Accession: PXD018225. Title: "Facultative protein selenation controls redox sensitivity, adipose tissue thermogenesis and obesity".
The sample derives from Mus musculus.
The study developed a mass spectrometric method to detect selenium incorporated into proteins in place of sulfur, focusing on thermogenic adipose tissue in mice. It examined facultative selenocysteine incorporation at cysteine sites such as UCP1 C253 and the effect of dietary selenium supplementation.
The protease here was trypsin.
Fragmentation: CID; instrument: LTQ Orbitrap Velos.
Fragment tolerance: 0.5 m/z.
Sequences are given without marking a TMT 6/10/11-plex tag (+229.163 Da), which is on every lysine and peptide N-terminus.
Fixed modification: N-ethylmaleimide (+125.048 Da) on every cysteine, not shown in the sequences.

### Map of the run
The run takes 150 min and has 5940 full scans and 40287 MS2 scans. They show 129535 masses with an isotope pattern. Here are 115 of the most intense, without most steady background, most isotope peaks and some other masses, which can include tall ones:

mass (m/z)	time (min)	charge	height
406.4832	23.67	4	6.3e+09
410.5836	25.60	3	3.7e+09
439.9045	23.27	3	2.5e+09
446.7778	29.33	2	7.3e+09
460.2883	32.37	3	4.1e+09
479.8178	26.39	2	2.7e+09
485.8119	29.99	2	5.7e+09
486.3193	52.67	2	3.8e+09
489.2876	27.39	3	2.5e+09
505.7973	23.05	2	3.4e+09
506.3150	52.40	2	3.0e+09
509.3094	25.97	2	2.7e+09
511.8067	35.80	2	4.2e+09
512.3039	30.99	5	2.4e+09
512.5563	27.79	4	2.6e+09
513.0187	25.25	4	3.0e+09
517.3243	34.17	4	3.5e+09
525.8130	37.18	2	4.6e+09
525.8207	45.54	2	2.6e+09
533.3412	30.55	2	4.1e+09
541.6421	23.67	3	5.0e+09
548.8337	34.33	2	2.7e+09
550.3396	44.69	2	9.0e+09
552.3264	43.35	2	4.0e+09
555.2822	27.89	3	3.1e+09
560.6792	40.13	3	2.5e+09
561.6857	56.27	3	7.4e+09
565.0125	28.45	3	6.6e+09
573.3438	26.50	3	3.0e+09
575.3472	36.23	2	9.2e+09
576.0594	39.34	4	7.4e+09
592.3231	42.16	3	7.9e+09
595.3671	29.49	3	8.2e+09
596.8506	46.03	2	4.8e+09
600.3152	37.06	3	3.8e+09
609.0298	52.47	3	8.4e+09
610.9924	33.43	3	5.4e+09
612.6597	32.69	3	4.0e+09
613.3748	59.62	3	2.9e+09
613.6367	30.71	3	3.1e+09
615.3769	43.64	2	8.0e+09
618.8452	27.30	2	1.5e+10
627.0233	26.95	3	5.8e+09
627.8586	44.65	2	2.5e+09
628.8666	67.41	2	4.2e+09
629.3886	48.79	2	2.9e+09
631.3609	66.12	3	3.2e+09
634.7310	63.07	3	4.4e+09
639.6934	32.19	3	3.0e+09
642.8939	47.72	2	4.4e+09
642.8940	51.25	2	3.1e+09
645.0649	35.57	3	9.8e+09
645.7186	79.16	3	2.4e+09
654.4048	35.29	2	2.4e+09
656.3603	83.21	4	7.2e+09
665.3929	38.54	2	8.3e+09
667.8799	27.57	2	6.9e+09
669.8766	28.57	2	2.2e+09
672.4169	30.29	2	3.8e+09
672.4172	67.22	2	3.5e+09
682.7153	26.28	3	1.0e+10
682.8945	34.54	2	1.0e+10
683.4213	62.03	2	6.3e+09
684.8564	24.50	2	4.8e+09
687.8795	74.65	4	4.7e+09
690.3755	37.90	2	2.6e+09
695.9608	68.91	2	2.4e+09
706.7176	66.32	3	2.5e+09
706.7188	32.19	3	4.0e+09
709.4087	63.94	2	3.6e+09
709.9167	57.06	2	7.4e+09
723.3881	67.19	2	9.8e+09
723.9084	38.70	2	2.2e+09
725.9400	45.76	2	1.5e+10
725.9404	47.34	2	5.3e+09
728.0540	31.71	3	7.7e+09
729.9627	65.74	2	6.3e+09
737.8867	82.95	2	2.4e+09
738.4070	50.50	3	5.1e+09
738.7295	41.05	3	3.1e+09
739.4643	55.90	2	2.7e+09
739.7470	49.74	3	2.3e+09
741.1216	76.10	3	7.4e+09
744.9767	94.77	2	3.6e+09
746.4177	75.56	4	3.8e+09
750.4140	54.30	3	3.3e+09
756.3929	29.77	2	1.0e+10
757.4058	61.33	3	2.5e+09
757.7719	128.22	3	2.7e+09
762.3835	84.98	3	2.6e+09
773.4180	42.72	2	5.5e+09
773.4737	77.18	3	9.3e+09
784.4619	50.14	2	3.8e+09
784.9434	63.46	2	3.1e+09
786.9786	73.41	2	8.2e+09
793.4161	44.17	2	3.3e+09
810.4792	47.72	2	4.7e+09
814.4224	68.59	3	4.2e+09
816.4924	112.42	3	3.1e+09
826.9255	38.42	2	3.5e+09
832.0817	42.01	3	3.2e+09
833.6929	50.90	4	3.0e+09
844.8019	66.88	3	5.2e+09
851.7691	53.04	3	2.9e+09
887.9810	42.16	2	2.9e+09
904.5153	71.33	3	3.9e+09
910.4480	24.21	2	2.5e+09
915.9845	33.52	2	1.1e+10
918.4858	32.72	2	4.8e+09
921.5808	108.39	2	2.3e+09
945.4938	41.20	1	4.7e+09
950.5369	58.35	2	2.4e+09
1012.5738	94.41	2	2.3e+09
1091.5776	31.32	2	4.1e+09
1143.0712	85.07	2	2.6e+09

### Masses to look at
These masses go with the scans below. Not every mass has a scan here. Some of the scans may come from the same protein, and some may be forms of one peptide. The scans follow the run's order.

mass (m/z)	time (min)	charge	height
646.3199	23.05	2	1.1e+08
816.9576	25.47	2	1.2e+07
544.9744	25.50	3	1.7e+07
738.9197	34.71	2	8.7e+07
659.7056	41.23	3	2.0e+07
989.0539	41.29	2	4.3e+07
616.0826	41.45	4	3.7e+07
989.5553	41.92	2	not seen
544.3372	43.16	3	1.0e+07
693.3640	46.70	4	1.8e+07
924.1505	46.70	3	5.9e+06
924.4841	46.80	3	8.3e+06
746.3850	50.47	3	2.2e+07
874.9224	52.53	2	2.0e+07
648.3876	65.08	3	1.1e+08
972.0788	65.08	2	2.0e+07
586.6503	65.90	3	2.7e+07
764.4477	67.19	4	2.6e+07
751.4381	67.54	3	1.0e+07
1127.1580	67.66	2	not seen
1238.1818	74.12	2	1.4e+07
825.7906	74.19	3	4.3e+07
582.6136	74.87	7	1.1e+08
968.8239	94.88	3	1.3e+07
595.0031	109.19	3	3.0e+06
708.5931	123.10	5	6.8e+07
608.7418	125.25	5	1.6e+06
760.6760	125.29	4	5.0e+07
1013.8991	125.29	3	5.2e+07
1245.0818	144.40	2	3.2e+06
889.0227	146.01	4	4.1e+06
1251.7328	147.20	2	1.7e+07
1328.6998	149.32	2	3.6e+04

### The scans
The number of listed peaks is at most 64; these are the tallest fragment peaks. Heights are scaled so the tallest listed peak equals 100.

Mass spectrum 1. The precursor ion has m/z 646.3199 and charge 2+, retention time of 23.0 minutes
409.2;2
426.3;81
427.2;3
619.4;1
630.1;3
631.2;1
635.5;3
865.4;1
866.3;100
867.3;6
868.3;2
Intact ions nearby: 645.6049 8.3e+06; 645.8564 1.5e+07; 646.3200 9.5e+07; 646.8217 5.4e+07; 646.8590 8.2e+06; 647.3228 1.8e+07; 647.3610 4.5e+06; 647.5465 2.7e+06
Peaks accounted for:
  426.3 y4
  427.2 y4 M+1
  866.3 b5
  867.3 b5 M+1
First choice: DGYWDPGPR (60%)

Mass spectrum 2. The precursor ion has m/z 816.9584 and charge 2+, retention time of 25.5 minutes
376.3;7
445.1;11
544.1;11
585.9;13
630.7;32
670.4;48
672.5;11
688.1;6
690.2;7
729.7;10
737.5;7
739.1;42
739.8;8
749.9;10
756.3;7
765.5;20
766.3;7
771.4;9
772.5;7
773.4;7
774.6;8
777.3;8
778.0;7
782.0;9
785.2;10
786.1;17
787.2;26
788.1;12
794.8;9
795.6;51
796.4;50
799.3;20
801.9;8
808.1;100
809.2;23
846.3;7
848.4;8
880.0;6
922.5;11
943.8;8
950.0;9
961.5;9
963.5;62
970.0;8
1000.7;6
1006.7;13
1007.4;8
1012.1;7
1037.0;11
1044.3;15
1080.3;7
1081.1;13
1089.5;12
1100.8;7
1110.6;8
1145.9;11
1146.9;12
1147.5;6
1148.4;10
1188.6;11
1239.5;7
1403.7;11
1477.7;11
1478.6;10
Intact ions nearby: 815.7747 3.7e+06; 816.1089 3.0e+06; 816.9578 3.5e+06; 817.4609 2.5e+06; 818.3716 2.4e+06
Peaks accounted for:
  376.3 y1
  445.1 b2
  544.1 b3
  585.9 y8-H2O++
  672.5 b4
  808.1 p-H2O++
  846.3 b6
  961.5 y6
  1089.5 y7
  1110.6 b8
  1188.6 y8
  1239.5 b9-H2O
First choice: SQVQSSYTFK (98%)

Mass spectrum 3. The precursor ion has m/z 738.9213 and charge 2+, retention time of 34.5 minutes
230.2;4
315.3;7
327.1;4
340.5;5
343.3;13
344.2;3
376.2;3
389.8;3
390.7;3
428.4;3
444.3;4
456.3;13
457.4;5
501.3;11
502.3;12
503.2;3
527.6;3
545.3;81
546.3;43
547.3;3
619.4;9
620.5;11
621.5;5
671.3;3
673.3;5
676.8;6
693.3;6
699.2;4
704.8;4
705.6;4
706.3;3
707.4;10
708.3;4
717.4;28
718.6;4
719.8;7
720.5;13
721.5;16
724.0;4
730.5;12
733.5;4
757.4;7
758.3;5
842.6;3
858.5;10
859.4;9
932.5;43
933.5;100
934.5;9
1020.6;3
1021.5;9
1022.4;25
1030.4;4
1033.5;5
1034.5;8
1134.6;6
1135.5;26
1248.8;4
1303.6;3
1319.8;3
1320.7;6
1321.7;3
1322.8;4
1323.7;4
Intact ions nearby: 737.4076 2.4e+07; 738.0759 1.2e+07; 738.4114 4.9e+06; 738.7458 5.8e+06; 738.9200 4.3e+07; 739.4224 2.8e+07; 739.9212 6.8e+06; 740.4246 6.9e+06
Peaks accounted for:
  315.3 a1
  343.3 b1
  428.4 a2
  444.3 y4
  456.3 b2
  457.4 b2 M+1
  502.3 y9-H2O++
  545.3 y5
  619.4 b3
  720.5 b4
  757.4 y7
  858.5 y8
  932.5 b6
  1021.5 y9
  1033.5 b7
  1134.6 y10
First choice: ILYTPDTPATR (99%)

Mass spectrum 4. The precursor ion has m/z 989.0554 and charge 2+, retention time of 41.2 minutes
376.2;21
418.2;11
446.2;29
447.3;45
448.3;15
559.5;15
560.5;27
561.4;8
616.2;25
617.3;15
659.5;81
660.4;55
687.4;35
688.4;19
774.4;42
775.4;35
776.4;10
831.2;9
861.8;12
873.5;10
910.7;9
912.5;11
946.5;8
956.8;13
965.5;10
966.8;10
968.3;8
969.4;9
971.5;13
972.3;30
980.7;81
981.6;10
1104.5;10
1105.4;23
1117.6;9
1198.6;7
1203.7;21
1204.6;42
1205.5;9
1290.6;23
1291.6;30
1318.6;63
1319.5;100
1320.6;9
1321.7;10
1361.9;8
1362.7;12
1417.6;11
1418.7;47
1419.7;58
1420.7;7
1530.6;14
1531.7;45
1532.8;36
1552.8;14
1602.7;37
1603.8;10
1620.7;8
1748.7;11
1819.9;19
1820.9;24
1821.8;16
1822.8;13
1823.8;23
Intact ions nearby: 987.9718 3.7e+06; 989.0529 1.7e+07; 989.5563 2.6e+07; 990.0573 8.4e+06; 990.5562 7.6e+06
Peaks accounted for:
  376.2 y1
  418.2 a2
  446.2 b2
  447.3 y2
  448.3 y2 M+1
  560.5 y3
  561.4 y3 M+1
  616.2 b4
  659.5 y4
  687.4 b5
  688.4 b5 M+1
  774.4 y5 or b6
  831.2 y14++
  873.5 y6
  972.3 b8-H2O
  1104.5 b9
  1203.7 y9 or b10
  1290.6 y10
  1318.6 b11
  1361.9 y11
  1417.6 b12
  1418.7 y12
  1530.6 b13
  1531.7 y13
  1532.8 y13 M+1
First choice: SELGASSENVDVIAK (99%)

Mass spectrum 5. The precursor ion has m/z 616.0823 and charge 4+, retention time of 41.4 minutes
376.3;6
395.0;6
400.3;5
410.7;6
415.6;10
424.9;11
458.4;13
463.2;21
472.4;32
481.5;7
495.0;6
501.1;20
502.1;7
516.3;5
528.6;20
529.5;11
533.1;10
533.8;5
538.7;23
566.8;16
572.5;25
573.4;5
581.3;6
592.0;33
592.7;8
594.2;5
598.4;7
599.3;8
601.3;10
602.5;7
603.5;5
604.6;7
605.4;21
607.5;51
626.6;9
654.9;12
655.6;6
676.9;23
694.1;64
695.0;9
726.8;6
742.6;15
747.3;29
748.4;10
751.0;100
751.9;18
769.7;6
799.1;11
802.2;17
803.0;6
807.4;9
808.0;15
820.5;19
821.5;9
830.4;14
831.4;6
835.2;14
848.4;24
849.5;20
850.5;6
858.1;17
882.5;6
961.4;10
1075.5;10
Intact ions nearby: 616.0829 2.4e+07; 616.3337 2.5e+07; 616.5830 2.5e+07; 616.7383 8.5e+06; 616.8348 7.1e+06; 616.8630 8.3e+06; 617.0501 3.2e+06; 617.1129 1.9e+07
Peaks accounted for:
  400.3 b2
  410.7 y8++
  501.1 b3 or y14+++
  572.5 y16+++
  581.3 y5
  592.0 y11++
  599.3 b4-NH3
  694.1 y13++
  747.3 b5
  748.4 b5 M+1
  751.0 y14++
  807.4 y15++
  820.5 y8
  830.4 b6-H2O
  848.4 b6
  858.1 y16++
  961.4 b7
  1075.5 b8
First choice: AVTN(+0.98)MTLNFGPQHPAAHGVLR (85%)

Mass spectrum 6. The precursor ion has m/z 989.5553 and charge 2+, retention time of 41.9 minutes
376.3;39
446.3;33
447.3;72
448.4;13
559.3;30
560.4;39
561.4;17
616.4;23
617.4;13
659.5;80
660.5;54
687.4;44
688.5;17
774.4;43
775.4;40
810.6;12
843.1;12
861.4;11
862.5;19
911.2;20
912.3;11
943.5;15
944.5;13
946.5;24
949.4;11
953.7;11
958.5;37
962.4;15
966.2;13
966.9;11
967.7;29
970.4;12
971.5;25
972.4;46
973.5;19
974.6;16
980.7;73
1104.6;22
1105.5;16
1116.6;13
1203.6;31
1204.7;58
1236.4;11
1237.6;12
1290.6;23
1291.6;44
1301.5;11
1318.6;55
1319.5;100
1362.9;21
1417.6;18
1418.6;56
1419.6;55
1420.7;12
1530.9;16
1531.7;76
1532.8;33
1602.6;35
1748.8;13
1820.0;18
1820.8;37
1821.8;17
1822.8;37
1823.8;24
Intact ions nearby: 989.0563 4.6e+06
Peaks accounted for:
  376.3 y1
  446.3 b2
  447.3 y2
  448.4 y2 M+1
  559.3 b3
  560.4 y3
  561.4 y3 M+1
  616.4 b4
  659.5 y4
  687.4 b5
  688.5 b5 M+1
  774.4 b6 or y5
  861.4 b7
  1104.6 b9
  1105.5 b9 M+1
  1116.6 y8
  1203.6 y9 or b10
  1290.6 y10
  1301.5 b11-NH3
  1318.6 b11
  1417.6 b12
  1418.6 y12
  1419.6 y12 M+1
  1530.9 b13
  1531.7 y13
  1532.8 y13 M+1
First choice: SELGASSENVDVIAK isolated at M+1 (98%)

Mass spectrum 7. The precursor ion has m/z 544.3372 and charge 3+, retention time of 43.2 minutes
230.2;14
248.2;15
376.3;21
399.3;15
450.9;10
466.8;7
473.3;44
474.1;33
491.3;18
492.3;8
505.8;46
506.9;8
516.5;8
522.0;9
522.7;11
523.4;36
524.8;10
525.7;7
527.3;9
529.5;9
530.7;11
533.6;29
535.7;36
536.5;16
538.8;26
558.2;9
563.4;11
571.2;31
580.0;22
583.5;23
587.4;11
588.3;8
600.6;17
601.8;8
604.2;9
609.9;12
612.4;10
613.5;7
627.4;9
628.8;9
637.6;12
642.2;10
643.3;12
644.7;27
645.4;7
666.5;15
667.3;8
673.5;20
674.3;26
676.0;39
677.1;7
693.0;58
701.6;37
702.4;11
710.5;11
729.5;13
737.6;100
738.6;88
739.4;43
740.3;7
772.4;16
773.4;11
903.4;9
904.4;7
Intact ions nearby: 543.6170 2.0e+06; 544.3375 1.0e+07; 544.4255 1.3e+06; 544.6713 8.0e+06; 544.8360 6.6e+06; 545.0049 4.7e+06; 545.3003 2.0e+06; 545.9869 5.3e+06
Peaks accounted for:
  376.3 y1
  473.3 y2
  491.3 b2
  492.3 b2 M+1
  571.2 y8++
  580.0 b8++
  588.3 b3
  612.4 y3-NH3
  644.7 y9++
  710.5 y4-H2O
  772.4 b5
  903.4 b6
First choice: NFPIAMVRPK (99%)

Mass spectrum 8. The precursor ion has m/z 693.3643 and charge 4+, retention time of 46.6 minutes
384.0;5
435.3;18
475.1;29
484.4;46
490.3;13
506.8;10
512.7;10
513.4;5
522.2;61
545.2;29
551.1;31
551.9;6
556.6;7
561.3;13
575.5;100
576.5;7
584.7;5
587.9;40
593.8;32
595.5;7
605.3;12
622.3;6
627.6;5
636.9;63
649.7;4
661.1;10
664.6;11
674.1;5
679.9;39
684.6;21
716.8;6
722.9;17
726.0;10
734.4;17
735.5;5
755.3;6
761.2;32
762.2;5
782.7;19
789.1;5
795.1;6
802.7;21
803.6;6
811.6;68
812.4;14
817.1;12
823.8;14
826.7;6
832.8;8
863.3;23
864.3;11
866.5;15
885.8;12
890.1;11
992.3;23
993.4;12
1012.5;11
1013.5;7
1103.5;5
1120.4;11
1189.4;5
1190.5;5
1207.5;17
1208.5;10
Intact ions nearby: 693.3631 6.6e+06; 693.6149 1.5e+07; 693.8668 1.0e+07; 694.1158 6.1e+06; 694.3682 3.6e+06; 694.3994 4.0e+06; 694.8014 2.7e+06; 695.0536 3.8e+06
Peaks accounted for:
  484.4 b11+++
  490.3 y4
  506.8 b7++
  522.2 b12+++
  551.1 b13+++
  575.5 b8++
  593.8 b14+++
  605.3 y5
  636.9 b15+++
  661.1 y11++
  679.9 b16+++
  722.9 b17+++
  726.0 b11++
  734.4 y6 or y12++
  761.2 b18+++
  782.7 b12++
  811.6 y14++
  817.1 b13-H2O++
  832.8 b20+++
  863.3 y7
  864.3 y7 M+1
  890.1 b14++
  992.3 y8
  993.4 y8 M+1
  1012.5 b7
  1013.5 b7 M+1
  1103.5 y9-NH3
  1120.4 y9
  1189.4 y10-H2O
  1207.5 y10
  1208.5 y10 M+1
First choice: LRDEAVVHPGFLSQEEEDTLTR (99%)

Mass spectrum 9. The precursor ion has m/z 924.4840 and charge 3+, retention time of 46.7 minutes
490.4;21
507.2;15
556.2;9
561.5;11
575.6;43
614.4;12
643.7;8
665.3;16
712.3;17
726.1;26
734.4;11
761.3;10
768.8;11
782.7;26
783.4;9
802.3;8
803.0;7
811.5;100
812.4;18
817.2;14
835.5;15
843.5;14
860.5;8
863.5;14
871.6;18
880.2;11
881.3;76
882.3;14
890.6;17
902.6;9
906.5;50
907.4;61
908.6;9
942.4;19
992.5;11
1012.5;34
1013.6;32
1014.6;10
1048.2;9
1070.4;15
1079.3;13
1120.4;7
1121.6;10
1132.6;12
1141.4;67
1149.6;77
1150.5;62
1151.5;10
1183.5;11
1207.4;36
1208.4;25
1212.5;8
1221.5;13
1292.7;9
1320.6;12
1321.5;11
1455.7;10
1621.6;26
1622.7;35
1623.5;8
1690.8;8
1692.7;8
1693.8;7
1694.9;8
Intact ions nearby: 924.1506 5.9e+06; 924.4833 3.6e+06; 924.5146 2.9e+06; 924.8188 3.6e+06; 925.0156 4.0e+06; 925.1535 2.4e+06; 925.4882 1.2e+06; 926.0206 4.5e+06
Peaks accounted for:
  490.4 y4
  575.6 b8++
  614.4 b3
  726.1 b11++
  734.4 y12++ or y6
  761.3 b18+++
  782.7 b12++
  802.3 y14-H2O++
  811.5 y14++
  863.5 y7
  992.5 y8
  1012.5 b7
  1079.3 y19++
  1120.4 y9
  1121.6 a8
  1141.4 b18++
  1149.6 b8
  1150.5 b8 M+1
  1207.4 y10
  1208.4 y10 M+1
  1320.6 y11
  1321.5 y11 M+1
  1621.6 y14
First choice: LRDEAVVHPGFLSQEEEDTLTR isolated at M+1 (98%)

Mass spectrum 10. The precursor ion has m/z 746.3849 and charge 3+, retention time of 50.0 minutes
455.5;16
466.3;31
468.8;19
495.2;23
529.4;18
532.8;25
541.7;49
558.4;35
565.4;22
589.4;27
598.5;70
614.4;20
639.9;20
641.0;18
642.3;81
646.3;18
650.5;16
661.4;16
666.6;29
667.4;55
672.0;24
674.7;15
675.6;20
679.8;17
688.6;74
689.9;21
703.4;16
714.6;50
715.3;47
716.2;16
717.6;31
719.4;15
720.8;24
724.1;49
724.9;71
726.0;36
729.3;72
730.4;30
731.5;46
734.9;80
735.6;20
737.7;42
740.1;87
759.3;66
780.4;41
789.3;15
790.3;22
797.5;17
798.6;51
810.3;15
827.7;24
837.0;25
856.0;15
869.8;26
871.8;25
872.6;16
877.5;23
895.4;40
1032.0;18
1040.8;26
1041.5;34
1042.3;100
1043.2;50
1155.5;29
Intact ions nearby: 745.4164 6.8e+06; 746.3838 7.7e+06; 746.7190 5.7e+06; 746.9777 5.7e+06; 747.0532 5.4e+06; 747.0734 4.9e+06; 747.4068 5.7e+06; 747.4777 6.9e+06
Peaks accounted for:
  466.3 y4
  495.2 b3
  541.7 b8++
  565.4 y5
  589.4 b9-H2O++
  598.5 b9++
  642.3 b4 or y11++
  672.0 b10++
  729.3 b11++
  780.4 y7
  798.6 y14++
  837.0 b13++
  871.8 y15++
  877.5 b14-H2O++
  895.4 y8
  1032.0 b17++
  1042.3 y9
  1043.2 y9 M+1
  1155.5 y10
First choice: AGHFPNTQLFDNTVGAYR (99%)

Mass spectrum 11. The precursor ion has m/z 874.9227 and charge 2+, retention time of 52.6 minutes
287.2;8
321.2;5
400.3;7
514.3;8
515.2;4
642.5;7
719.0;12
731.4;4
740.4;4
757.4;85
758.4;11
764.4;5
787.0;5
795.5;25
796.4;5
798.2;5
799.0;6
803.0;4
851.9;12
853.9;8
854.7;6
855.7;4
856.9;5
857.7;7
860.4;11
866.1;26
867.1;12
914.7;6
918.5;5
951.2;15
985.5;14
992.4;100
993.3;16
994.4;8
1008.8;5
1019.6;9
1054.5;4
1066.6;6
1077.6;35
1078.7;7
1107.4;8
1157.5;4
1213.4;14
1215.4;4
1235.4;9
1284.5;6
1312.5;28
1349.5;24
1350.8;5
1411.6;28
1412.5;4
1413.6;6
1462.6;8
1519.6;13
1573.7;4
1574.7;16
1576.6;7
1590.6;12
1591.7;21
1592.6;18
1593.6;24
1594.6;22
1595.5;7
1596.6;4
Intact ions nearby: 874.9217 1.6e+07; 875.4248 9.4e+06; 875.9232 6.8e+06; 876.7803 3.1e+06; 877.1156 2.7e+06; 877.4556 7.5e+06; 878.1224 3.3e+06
Peaks accounted for:
  287.2 b1
  321.2 y2-NH3
  400.3 b2
  514.3 b3
  642.5 b4
  740.4 b5-NH3
  757.4 b5
  758.4 b5 M+1
  764.4 y5
  866.1 p-H2O++
  985.5 b6
  992.4 y6
  993.3 y6 M+1
  1107.4 y7
  1213.4 b7
  1235.4 y8
  1284.5 a8
  1312.5 b8
  1349.5 y9
  1411.6 b9
  1412.5 b9 M+1
  1462.6 y10
  1574.7 b10
First choice: GLNQDCCVVYR (99%)

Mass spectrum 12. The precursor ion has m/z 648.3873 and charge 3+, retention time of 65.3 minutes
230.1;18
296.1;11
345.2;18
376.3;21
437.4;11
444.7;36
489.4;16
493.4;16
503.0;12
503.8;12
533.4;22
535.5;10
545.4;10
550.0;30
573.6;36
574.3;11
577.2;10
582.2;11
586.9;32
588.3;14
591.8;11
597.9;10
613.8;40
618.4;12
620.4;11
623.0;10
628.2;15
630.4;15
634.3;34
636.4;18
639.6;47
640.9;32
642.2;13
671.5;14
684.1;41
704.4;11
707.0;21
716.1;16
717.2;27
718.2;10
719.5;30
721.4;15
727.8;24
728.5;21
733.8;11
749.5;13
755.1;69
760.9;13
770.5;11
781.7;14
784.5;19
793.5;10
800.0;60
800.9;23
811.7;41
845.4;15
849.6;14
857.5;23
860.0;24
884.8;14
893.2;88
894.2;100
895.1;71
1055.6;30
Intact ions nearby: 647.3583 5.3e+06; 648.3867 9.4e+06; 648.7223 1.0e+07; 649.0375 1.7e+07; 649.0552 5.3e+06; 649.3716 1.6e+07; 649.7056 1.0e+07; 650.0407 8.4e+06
Peaks accounted for:
  345.2 b1
  376.3 y1
  444.7 b3++
  489.4 y2
  493.4 b4++
  550.0 b5++
  613.8 b6++
  707.0 y7++
  717.2 y3
  718.2 y3 M+1
  784.5 b8++
  800.0 y8++
  845.4 y4
  1055.6 y6
First choice: DWKPLQCLK (99%)

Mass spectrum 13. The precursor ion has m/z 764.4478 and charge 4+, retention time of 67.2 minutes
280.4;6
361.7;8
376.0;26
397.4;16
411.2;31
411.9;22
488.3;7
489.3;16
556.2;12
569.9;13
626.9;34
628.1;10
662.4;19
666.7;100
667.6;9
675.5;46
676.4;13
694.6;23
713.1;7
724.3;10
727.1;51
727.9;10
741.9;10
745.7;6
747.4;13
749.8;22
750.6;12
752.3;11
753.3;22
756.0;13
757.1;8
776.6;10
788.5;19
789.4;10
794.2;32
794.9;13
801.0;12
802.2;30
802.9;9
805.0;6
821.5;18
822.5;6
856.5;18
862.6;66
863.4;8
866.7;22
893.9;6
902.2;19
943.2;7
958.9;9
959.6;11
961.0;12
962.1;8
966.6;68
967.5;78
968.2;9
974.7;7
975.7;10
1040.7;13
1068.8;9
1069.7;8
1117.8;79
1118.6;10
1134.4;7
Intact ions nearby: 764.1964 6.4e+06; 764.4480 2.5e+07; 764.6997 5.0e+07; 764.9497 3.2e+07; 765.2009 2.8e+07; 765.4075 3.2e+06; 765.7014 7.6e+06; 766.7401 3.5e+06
Peaks accounted for:
  376.0 b2++
  411.2 b3++
  489.3 y2
  569.9 b6++
  626.9 b7++
  662.4 b8++
  666.7 y6++
  675.5 y3
  676.4 y3 M+1
  713.1 y14+++
  727.1 b9++
  745.7 y15+++
  776.6 b10++
  788.5 y4
  789.4 y4 M+1
  794.2 b15+++
  802.2 y9++
  805.0 b11++
  821.5 b3
  822.5 b3 M+1
  862.6 b12++
  866.7 y10++
  902.2 y11++
  974.7 y5
  1040.7 y13++
  1117.8 y15++
  1134.4 b14++
First choice: KYAPGYNAEVGDKWIWLK (99%)

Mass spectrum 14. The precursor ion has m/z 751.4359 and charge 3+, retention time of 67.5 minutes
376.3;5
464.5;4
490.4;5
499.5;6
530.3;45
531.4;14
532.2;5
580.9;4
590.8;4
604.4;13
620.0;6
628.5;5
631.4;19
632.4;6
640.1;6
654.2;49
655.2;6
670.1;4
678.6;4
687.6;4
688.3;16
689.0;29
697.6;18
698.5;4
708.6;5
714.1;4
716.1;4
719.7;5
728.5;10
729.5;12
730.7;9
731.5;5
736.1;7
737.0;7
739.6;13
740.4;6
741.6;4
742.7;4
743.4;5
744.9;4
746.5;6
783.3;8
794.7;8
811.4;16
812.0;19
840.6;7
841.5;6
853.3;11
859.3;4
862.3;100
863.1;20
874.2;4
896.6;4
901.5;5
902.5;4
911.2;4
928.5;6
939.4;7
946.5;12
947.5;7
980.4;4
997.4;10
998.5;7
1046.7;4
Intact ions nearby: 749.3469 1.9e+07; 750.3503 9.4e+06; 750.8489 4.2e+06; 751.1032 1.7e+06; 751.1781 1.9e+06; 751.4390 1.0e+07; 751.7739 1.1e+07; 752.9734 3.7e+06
Peaks accounted for:
  376.3 y1
  530.3 y3
  531.4 y3 M+1
  604.4 b9++
  631.4 y4
  632.4 y4 M+1
  654.2 b10++
  688.3 b11-H2O++
  697.6 b11++
  728.5 y5-H2O
  746.5 y5
  811.4 b13++
  862.3 b14++
  896.6 b6
  928.5 y7-H2O
  946.5 y7
  997.4 b7
  998.5 b7 M+1
First choice: ESHSILTPLVSLDTPGK (99%)

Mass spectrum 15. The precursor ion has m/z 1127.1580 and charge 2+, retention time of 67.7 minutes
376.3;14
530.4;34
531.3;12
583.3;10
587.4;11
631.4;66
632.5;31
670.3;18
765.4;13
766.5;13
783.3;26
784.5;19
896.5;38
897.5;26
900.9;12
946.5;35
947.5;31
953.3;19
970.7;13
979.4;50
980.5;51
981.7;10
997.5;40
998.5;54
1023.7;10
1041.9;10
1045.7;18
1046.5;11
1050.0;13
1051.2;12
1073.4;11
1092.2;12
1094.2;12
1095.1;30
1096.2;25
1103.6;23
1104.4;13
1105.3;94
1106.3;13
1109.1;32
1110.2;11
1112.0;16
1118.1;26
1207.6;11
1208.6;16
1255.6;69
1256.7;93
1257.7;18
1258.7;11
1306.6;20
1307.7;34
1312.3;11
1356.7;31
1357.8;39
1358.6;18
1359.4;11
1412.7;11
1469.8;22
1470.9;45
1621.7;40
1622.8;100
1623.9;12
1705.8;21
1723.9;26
Peaks accounted for:
  376.3 y1
  530.4 y3
  531.3 y3 M+1
  583.3 b3
  631.4 y4
  632.5 y4 M+1
  670.3 b4
  765.4 b5-H2O
  783.3 b5
  896.5 b6
  897.5 b6 M+1
  946.5 y7
  979.4 b7-H2O
  997.5 b7
  1045.7 y8
  1046.5 y8 M+1
  1207.6 b9
  1255.6 y10
  1306.6 b10
  1356.7 y11
  1469.8 y12
  1621.7 b13
First choice: ESHSILTPLVSLDTPGK isolated at M+1 (99%)

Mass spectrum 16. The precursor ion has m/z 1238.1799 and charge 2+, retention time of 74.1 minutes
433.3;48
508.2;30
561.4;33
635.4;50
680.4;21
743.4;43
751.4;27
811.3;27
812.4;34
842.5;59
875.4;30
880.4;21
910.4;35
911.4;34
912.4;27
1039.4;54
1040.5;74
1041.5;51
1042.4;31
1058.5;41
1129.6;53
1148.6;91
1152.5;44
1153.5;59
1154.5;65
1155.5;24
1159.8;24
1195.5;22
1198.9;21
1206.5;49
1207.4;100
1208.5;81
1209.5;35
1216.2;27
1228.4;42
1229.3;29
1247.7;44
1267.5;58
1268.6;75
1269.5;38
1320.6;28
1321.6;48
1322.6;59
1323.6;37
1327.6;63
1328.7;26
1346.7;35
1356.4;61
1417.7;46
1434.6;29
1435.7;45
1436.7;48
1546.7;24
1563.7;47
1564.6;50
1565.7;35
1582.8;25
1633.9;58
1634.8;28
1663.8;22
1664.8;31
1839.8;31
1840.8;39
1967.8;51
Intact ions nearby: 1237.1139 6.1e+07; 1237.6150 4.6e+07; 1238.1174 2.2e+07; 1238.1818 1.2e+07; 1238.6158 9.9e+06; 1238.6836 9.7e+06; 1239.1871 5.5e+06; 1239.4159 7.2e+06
Peaks accounted for:
  561.4 y3
  743.4 b5
  842.5 b6
  875.4 y6
  1040.5 b8-H2O
  1041.5 b8-H2O M+1
  1058.5 b8
  1129.6 b9
  1148.6 y9
  1247.7 y10
  1327.6 b11
  1346.7 y11
  1417.7 y12
  1546.7 y13
  1582.8 b14-H2O
  1633.9 y14
  1634.8 y14 M+1
First choice: EQANAVSEAVVSSVNTVANK (90%)

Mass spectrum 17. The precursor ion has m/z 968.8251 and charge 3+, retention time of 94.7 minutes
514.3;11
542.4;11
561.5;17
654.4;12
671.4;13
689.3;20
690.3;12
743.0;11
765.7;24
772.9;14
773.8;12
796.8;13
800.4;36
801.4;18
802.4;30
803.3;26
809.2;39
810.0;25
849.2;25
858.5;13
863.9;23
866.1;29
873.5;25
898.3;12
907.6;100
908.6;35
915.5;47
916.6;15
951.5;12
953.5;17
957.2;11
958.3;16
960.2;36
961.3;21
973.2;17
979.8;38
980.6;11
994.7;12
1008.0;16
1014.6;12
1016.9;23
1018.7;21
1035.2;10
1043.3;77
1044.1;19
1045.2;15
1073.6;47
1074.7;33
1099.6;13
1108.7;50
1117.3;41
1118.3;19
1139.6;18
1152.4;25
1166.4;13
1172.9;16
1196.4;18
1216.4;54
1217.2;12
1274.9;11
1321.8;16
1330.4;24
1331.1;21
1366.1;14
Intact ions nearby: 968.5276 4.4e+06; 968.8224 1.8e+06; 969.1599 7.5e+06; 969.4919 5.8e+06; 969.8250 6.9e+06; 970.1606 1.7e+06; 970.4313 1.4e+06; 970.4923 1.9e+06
Peaks accounted for:
  514.3 a3
  542.4 b3
  671.4 b4
  689.3 y6
  772.9 b12++
  800.4 b5
  801.4 b5 M+1
  802.4 y7
  873.5 y8
  907.6 b15-H2O++
  973.2 b16++
  1016.9 b17++
  1073.6 y10
  1074.7 y10 M+1
  1099.6 b19-H2O++
  1108.7 b19++
  1117.3 y21++
  1216.4 b21++
  1330.4 b23++
  1366.1 b24++
First choice: QLAEEPMDTDQGSTVLSAIQSEVAR (99%)

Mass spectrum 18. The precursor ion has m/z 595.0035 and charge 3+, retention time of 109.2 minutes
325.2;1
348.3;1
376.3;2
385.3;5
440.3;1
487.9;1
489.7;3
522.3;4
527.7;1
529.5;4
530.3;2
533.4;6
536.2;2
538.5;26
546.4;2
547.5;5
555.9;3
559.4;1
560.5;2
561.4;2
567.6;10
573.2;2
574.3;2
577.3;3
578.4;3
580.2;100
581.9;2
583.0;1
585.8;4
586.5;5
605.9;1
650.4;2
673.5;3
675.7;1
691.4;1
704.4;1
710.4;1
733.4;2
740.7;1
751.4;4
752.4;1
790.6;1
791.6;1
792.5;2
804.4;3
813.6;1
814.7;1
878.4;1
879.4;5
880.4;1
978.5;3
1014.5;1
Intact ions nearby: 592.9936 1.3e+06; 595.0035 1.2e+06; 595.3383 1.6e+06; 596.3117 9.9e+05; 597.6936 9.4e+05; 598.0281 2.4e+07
Peaks accounted for:
  733.4 b5
  751.4 y4
  752.4 y4 M+1
  804.4 b6
First choice: TGTMLACYLVK (50%)

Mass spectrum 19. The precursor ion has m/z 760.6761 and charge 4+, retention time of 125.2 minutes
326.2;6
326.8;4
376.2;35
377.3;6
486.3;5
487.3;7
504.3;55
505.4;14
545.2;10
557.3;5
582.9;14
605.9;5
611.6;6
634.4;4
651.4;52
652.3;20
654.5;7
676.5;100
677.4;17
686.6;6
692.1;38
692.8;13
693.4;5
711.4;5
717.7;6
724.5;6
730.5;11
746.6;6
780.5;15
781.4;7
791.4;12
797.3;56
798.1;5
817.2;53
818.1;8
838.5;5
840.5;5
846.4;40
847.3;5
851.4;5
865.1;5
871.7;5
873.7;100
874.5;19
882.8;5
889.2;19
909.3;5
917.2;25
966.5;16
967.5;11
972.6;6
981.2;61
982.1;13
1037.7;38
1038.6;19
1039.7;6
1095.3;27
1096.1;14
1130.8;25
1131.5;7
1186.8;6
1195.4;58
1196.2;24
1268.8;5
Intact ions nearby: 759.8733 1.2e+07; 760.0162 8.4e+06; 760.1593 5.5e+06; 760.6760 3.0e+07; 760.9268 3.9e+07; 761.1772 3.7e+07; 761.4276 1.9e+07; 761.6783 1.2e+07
Peaks accounted for:
  326.2 y3++
  376.2 y1
  377.3 y1 M+1
  486.3 y2-H2O
  487.3 y2-NH3
  504.3 y2
  505.4 y2 M+1
  634.4 y3-NH3
  651.4 y3
  652.3 y3 M+1
  676.5 b7++
  780.5 y4
  781.4 y4 M+1
  817.2 b10++
  851.4 y5
  873.7 b11++
  917.2 b12++
  966.5 y6
  967.5 y6 M+1
  981.2 b13++
  1037.7 b14++
  1095.3 b15++
  1130.8 b16++
  1195.4 b17++
  1268.8 b18++
First choice: MIFEDEKPALLSQIDAEFQK (99%)

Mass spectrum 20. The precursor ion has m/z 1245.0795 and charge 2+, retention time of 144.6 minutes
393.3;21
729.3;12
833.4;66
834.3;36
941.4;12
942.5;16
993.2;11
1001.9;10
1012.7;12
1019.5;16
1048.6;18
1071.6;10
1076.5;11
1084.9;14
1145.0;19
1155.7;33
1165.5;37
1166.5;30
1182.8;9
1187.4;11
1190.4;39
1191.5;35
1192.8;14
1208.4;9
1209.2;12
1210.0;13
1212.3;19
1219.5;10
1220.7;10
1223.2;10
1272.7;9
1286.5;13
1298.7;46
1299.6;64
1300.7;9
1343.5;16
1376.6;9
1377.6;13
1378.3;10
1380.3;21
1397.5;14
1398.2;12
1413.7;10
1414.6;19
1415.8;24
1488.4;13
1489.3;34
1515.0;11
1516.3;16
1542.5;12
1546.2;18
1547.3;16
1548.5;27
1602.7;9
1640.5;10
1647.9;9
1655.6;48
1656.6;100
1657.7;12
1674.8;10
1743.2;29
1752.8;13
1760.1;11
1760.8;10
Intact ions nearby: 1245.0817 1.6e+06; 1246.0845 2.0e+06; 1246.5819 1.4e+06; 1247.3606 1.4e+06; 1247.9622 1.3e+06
Peaks accounted for: no assignments
First choice: no peptide assigned

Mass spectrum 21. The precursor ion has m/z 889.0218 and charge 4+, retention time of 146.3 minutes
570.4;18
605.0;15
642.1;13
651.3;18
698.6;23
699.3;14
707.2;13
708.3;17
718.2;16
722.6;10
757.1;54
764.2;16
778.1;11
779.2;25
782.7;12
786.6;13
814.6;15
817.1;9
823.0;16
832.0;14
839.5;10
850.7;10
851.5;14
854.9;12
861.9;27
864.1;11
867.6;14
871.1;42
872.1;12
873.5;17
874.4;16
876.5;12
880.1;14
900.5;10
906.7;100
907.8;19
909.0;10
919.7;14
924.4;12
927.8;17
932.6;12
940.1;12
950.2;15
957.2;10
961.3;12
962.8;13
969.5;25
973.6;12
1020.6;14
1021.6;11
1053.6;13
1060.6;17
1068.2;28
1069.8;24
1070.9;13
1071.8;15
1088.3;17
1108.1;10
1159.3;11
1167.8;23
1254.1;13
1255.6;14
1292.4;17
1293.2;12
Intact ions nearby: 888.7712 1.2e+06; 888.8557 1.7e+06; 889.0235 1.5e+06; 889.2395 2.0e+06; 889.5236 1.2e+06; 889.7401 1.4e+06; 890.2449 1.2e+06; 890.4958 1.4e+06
Peaks accounted for:
  757.1 b12++
  814.6 b13++
  871.1 b14++
  873.5 b6
  906.7 y13++
  919.7 b15++
  969.5 y7
  1292.4 b20++
First choice: VFSPNVVNLTLVDLPGMTKVPVGDQPK isolated at M+1 (90%)

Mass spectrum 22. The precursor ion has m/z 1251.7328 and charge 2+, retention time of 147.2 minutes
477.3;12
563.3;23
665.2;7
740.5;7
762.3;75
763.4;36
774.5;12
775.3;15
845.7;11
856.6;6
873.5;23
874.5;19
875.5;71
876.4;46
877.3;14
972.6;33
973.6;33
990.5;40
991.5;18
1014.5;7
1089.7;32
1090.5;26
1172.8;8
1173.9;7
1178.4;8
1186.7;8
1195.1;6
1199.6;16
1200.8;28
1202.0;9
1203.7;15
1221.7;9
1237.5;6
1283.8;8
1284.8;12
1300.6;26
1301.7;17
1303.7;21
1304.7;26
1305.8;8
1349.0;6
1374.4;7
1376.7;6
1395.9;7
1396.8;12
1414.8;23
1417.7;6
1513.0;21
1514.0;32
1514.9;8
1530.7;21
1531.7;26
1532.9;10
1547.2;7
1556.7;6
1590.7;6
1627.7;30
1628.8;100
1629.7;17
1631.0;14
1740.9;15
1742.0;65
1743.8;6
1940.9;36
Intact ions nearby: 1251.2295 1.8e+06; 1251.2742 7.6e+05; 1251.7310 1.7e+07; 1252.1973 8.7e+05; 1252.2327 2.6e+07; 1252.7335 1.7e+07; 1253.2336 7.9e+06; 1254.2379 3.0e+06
Peaks accounted for:
  477.3 y2
  563.3 b3
  665.2 y4
  762.3 y5
  763.4 y5 M+1
  774.5 b5
  845.7 a6
  873.5 b6
  875.5 y6
  876.4 y6 M+1
  972.6 b7
  990.5 y7
  991.5 y7 M+1
  1014.5 y17++
  1089.7 y8
  1090.5 y8 M+1
  1199.6 b9
  1283.8 b10-NH3
  1300.6 b10
  1301.7 b10 M+1
  1303.7 y10
  1395.9 b11-H2O
  1396.8 b11-NH3
  1513.0 b12
  1530.7 y12
  1627.7 b13
  1740.9 b14
First choice: VFSPNVVNLTLVDLPGMTK (99%)

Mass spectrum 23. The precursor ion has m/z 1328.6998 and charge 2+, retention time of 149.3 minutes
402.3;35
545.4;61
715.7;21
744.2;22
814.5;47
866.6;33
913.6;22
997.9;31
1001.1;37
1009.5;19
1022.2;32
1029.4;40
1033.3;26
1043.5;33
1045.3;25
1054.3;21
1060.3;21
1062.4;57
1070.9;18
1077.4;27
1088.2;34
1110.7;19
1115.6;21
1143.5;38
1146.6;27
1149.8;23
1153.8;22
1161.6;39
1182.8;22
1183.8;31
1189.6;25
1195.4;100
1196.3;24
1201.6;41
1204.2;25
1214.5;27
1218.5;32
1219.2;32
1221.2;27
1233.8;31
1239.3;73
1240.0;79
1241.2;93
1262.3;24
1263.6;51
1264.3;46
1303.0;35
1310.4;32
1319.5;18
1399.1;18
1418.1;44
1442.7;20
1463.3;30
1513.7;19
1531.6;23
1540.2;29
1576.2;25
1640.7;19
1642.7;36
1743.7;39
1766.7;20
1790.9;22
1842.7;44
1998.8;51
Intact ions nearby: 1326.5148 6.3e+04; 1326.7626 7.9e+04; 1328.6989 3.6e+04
Peaks accounted for:
  402.3 a2
  545.4 b3
  814.5 b6
  866.6 y8
  913.6 b7
  1029.4 y9
  1143.5 y10
  1214.5 b10
  1319.5 p-H2O++
  1442.7 y13
  1513.7 b13
  1642.7 y15
  1743.7 y16
  1790.9 b15
  1842.7 y17
  1998.8 y19
First choice: TVDIGVVTAEDALNYGFSGVMLR (90%)

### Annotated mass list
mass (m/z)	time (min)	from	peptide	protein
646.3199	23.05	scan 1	DGYWDPGPR (uncertain)	Abca1, if the peptide is right
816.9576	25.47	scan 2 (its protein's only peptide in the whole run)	SQVQSSYTFK	Fcgr3 (rests on one peptide)
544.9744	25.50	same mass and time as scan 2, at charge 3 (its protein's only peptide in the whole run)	SQVQSSYTFK	Fcgr3 (rests on one peptide)
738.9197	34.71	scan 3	ILYTPDTPATR	Abca1
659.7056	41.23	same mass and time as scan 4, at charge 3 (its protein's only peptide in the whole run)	SELGASSENVDVIAK	Ears2 (rests on one peptide)
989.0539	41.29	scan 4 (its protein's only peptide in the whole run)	SELGASSENVDVIAK	Ears2 (rests on one peptide)
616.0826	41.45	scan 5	AVTN(+0.98)MTLNFGPQHPAAHGVLR	Ndufs2
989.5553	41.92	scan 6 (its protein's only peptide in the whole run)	SELGASSENVDVIAK isolated at M+1	Ears2 (rests on one peptide)
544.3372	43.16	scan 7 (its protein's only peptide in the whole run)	NFPIAMVRPK	Polr1b (rests on one peptide)
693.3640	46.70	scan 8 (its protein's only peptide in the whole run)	LRDEAVVHPGFLSQEEEDTLTR	Alkbh7 (rests on one peptide)
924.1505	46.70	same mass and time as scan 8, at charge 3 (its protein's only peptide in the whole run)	LRDEAVVHPGFLSQEEEDTLTR	Alkbh7 (rests on one peptide)
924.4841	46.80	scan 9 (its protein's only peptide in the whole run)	LRDEAVVHPGFLSQEEEDTLTR isolated at M+1	Alkbh7 (rests on one peptide)
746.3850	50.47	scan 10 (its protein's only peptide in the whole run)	AGHFPNTQLFDNTVGAYR	Tmem223 (rests on one peptide)
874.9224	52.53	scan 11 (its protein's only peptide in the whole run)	GLNQDCCVVYR	Araf (rests on one peptide)
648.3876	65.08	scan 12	DWKPLQCLK	Cluh
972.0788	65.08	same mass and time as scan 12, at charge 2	DWKPLQCLK	Cluh
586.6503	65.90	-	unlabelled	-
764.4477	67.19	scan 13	KYAPGYNAEVGDKWIWLK	Ndufa10
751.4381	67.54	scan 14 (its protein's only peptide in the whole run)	ESHSILTPLVSLDTPGK	Glod4 (rests on one peptide)
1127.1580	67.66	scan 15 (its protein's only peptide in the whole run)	ESHSILTPLVSLDTPGK isolated at M+1	Glod4 (rests on one peptide)
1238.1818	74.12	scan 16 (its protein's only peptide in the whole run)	EQANAVSEAVVSSVNTVANK	Sncg (rests on one peptide)
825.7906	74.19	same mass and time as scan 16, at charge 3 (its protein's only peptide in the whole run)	EQANAVSEAVVSSVNTVANK	Sncg (rests on one peptide)
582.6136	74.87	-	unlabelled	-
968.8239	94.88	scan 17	QLAEEPMDTDQGSTVLSAIQSEVAR	Uchl5
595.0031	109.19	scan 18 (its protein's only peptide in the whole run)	TGTMLACYLVK (uncertain)	Dusp23, if the peptide is right (rests on one peptide)
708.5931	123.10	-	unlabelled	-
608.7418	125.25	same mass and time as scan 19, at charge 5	MIFEDEKPALLSQIDAEFQK	Ckap5
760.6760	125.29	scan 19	MIFEDEKPALLSQIDAEFQK	Ckap5
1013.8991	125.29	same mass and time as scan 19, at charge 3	MIFEDEKPALLSQIDAEFQK	Ckap5
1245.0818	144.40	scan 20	unlabelled	-
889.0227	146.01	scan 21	VFSPNVVNLTLVDLPGMTKVPVGDQPK isolated at M+1	Dnm1l
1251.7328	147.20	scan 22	VFSPNVVNLTLVDLPGMTK	Dnm1l
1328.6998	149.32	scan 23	TVDIGVVTAEDALNYGFSGVMLR	Ndufs2

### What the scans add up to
- Scans 5 and 23: 2 peptides of NADH dehydrogenase [ubiquinone] iron-sulfur protein 2, mitochondrial (Ndufs2, Q91WD5). These scans cover residues 76-96 and 272-294 of its 463 residues.
- Scans 21 and 22: 2 peptides of Dynamin-1-like protein (Dnm1l, Q8K1M6). These scans cover residues 134-160 of its 736 residues.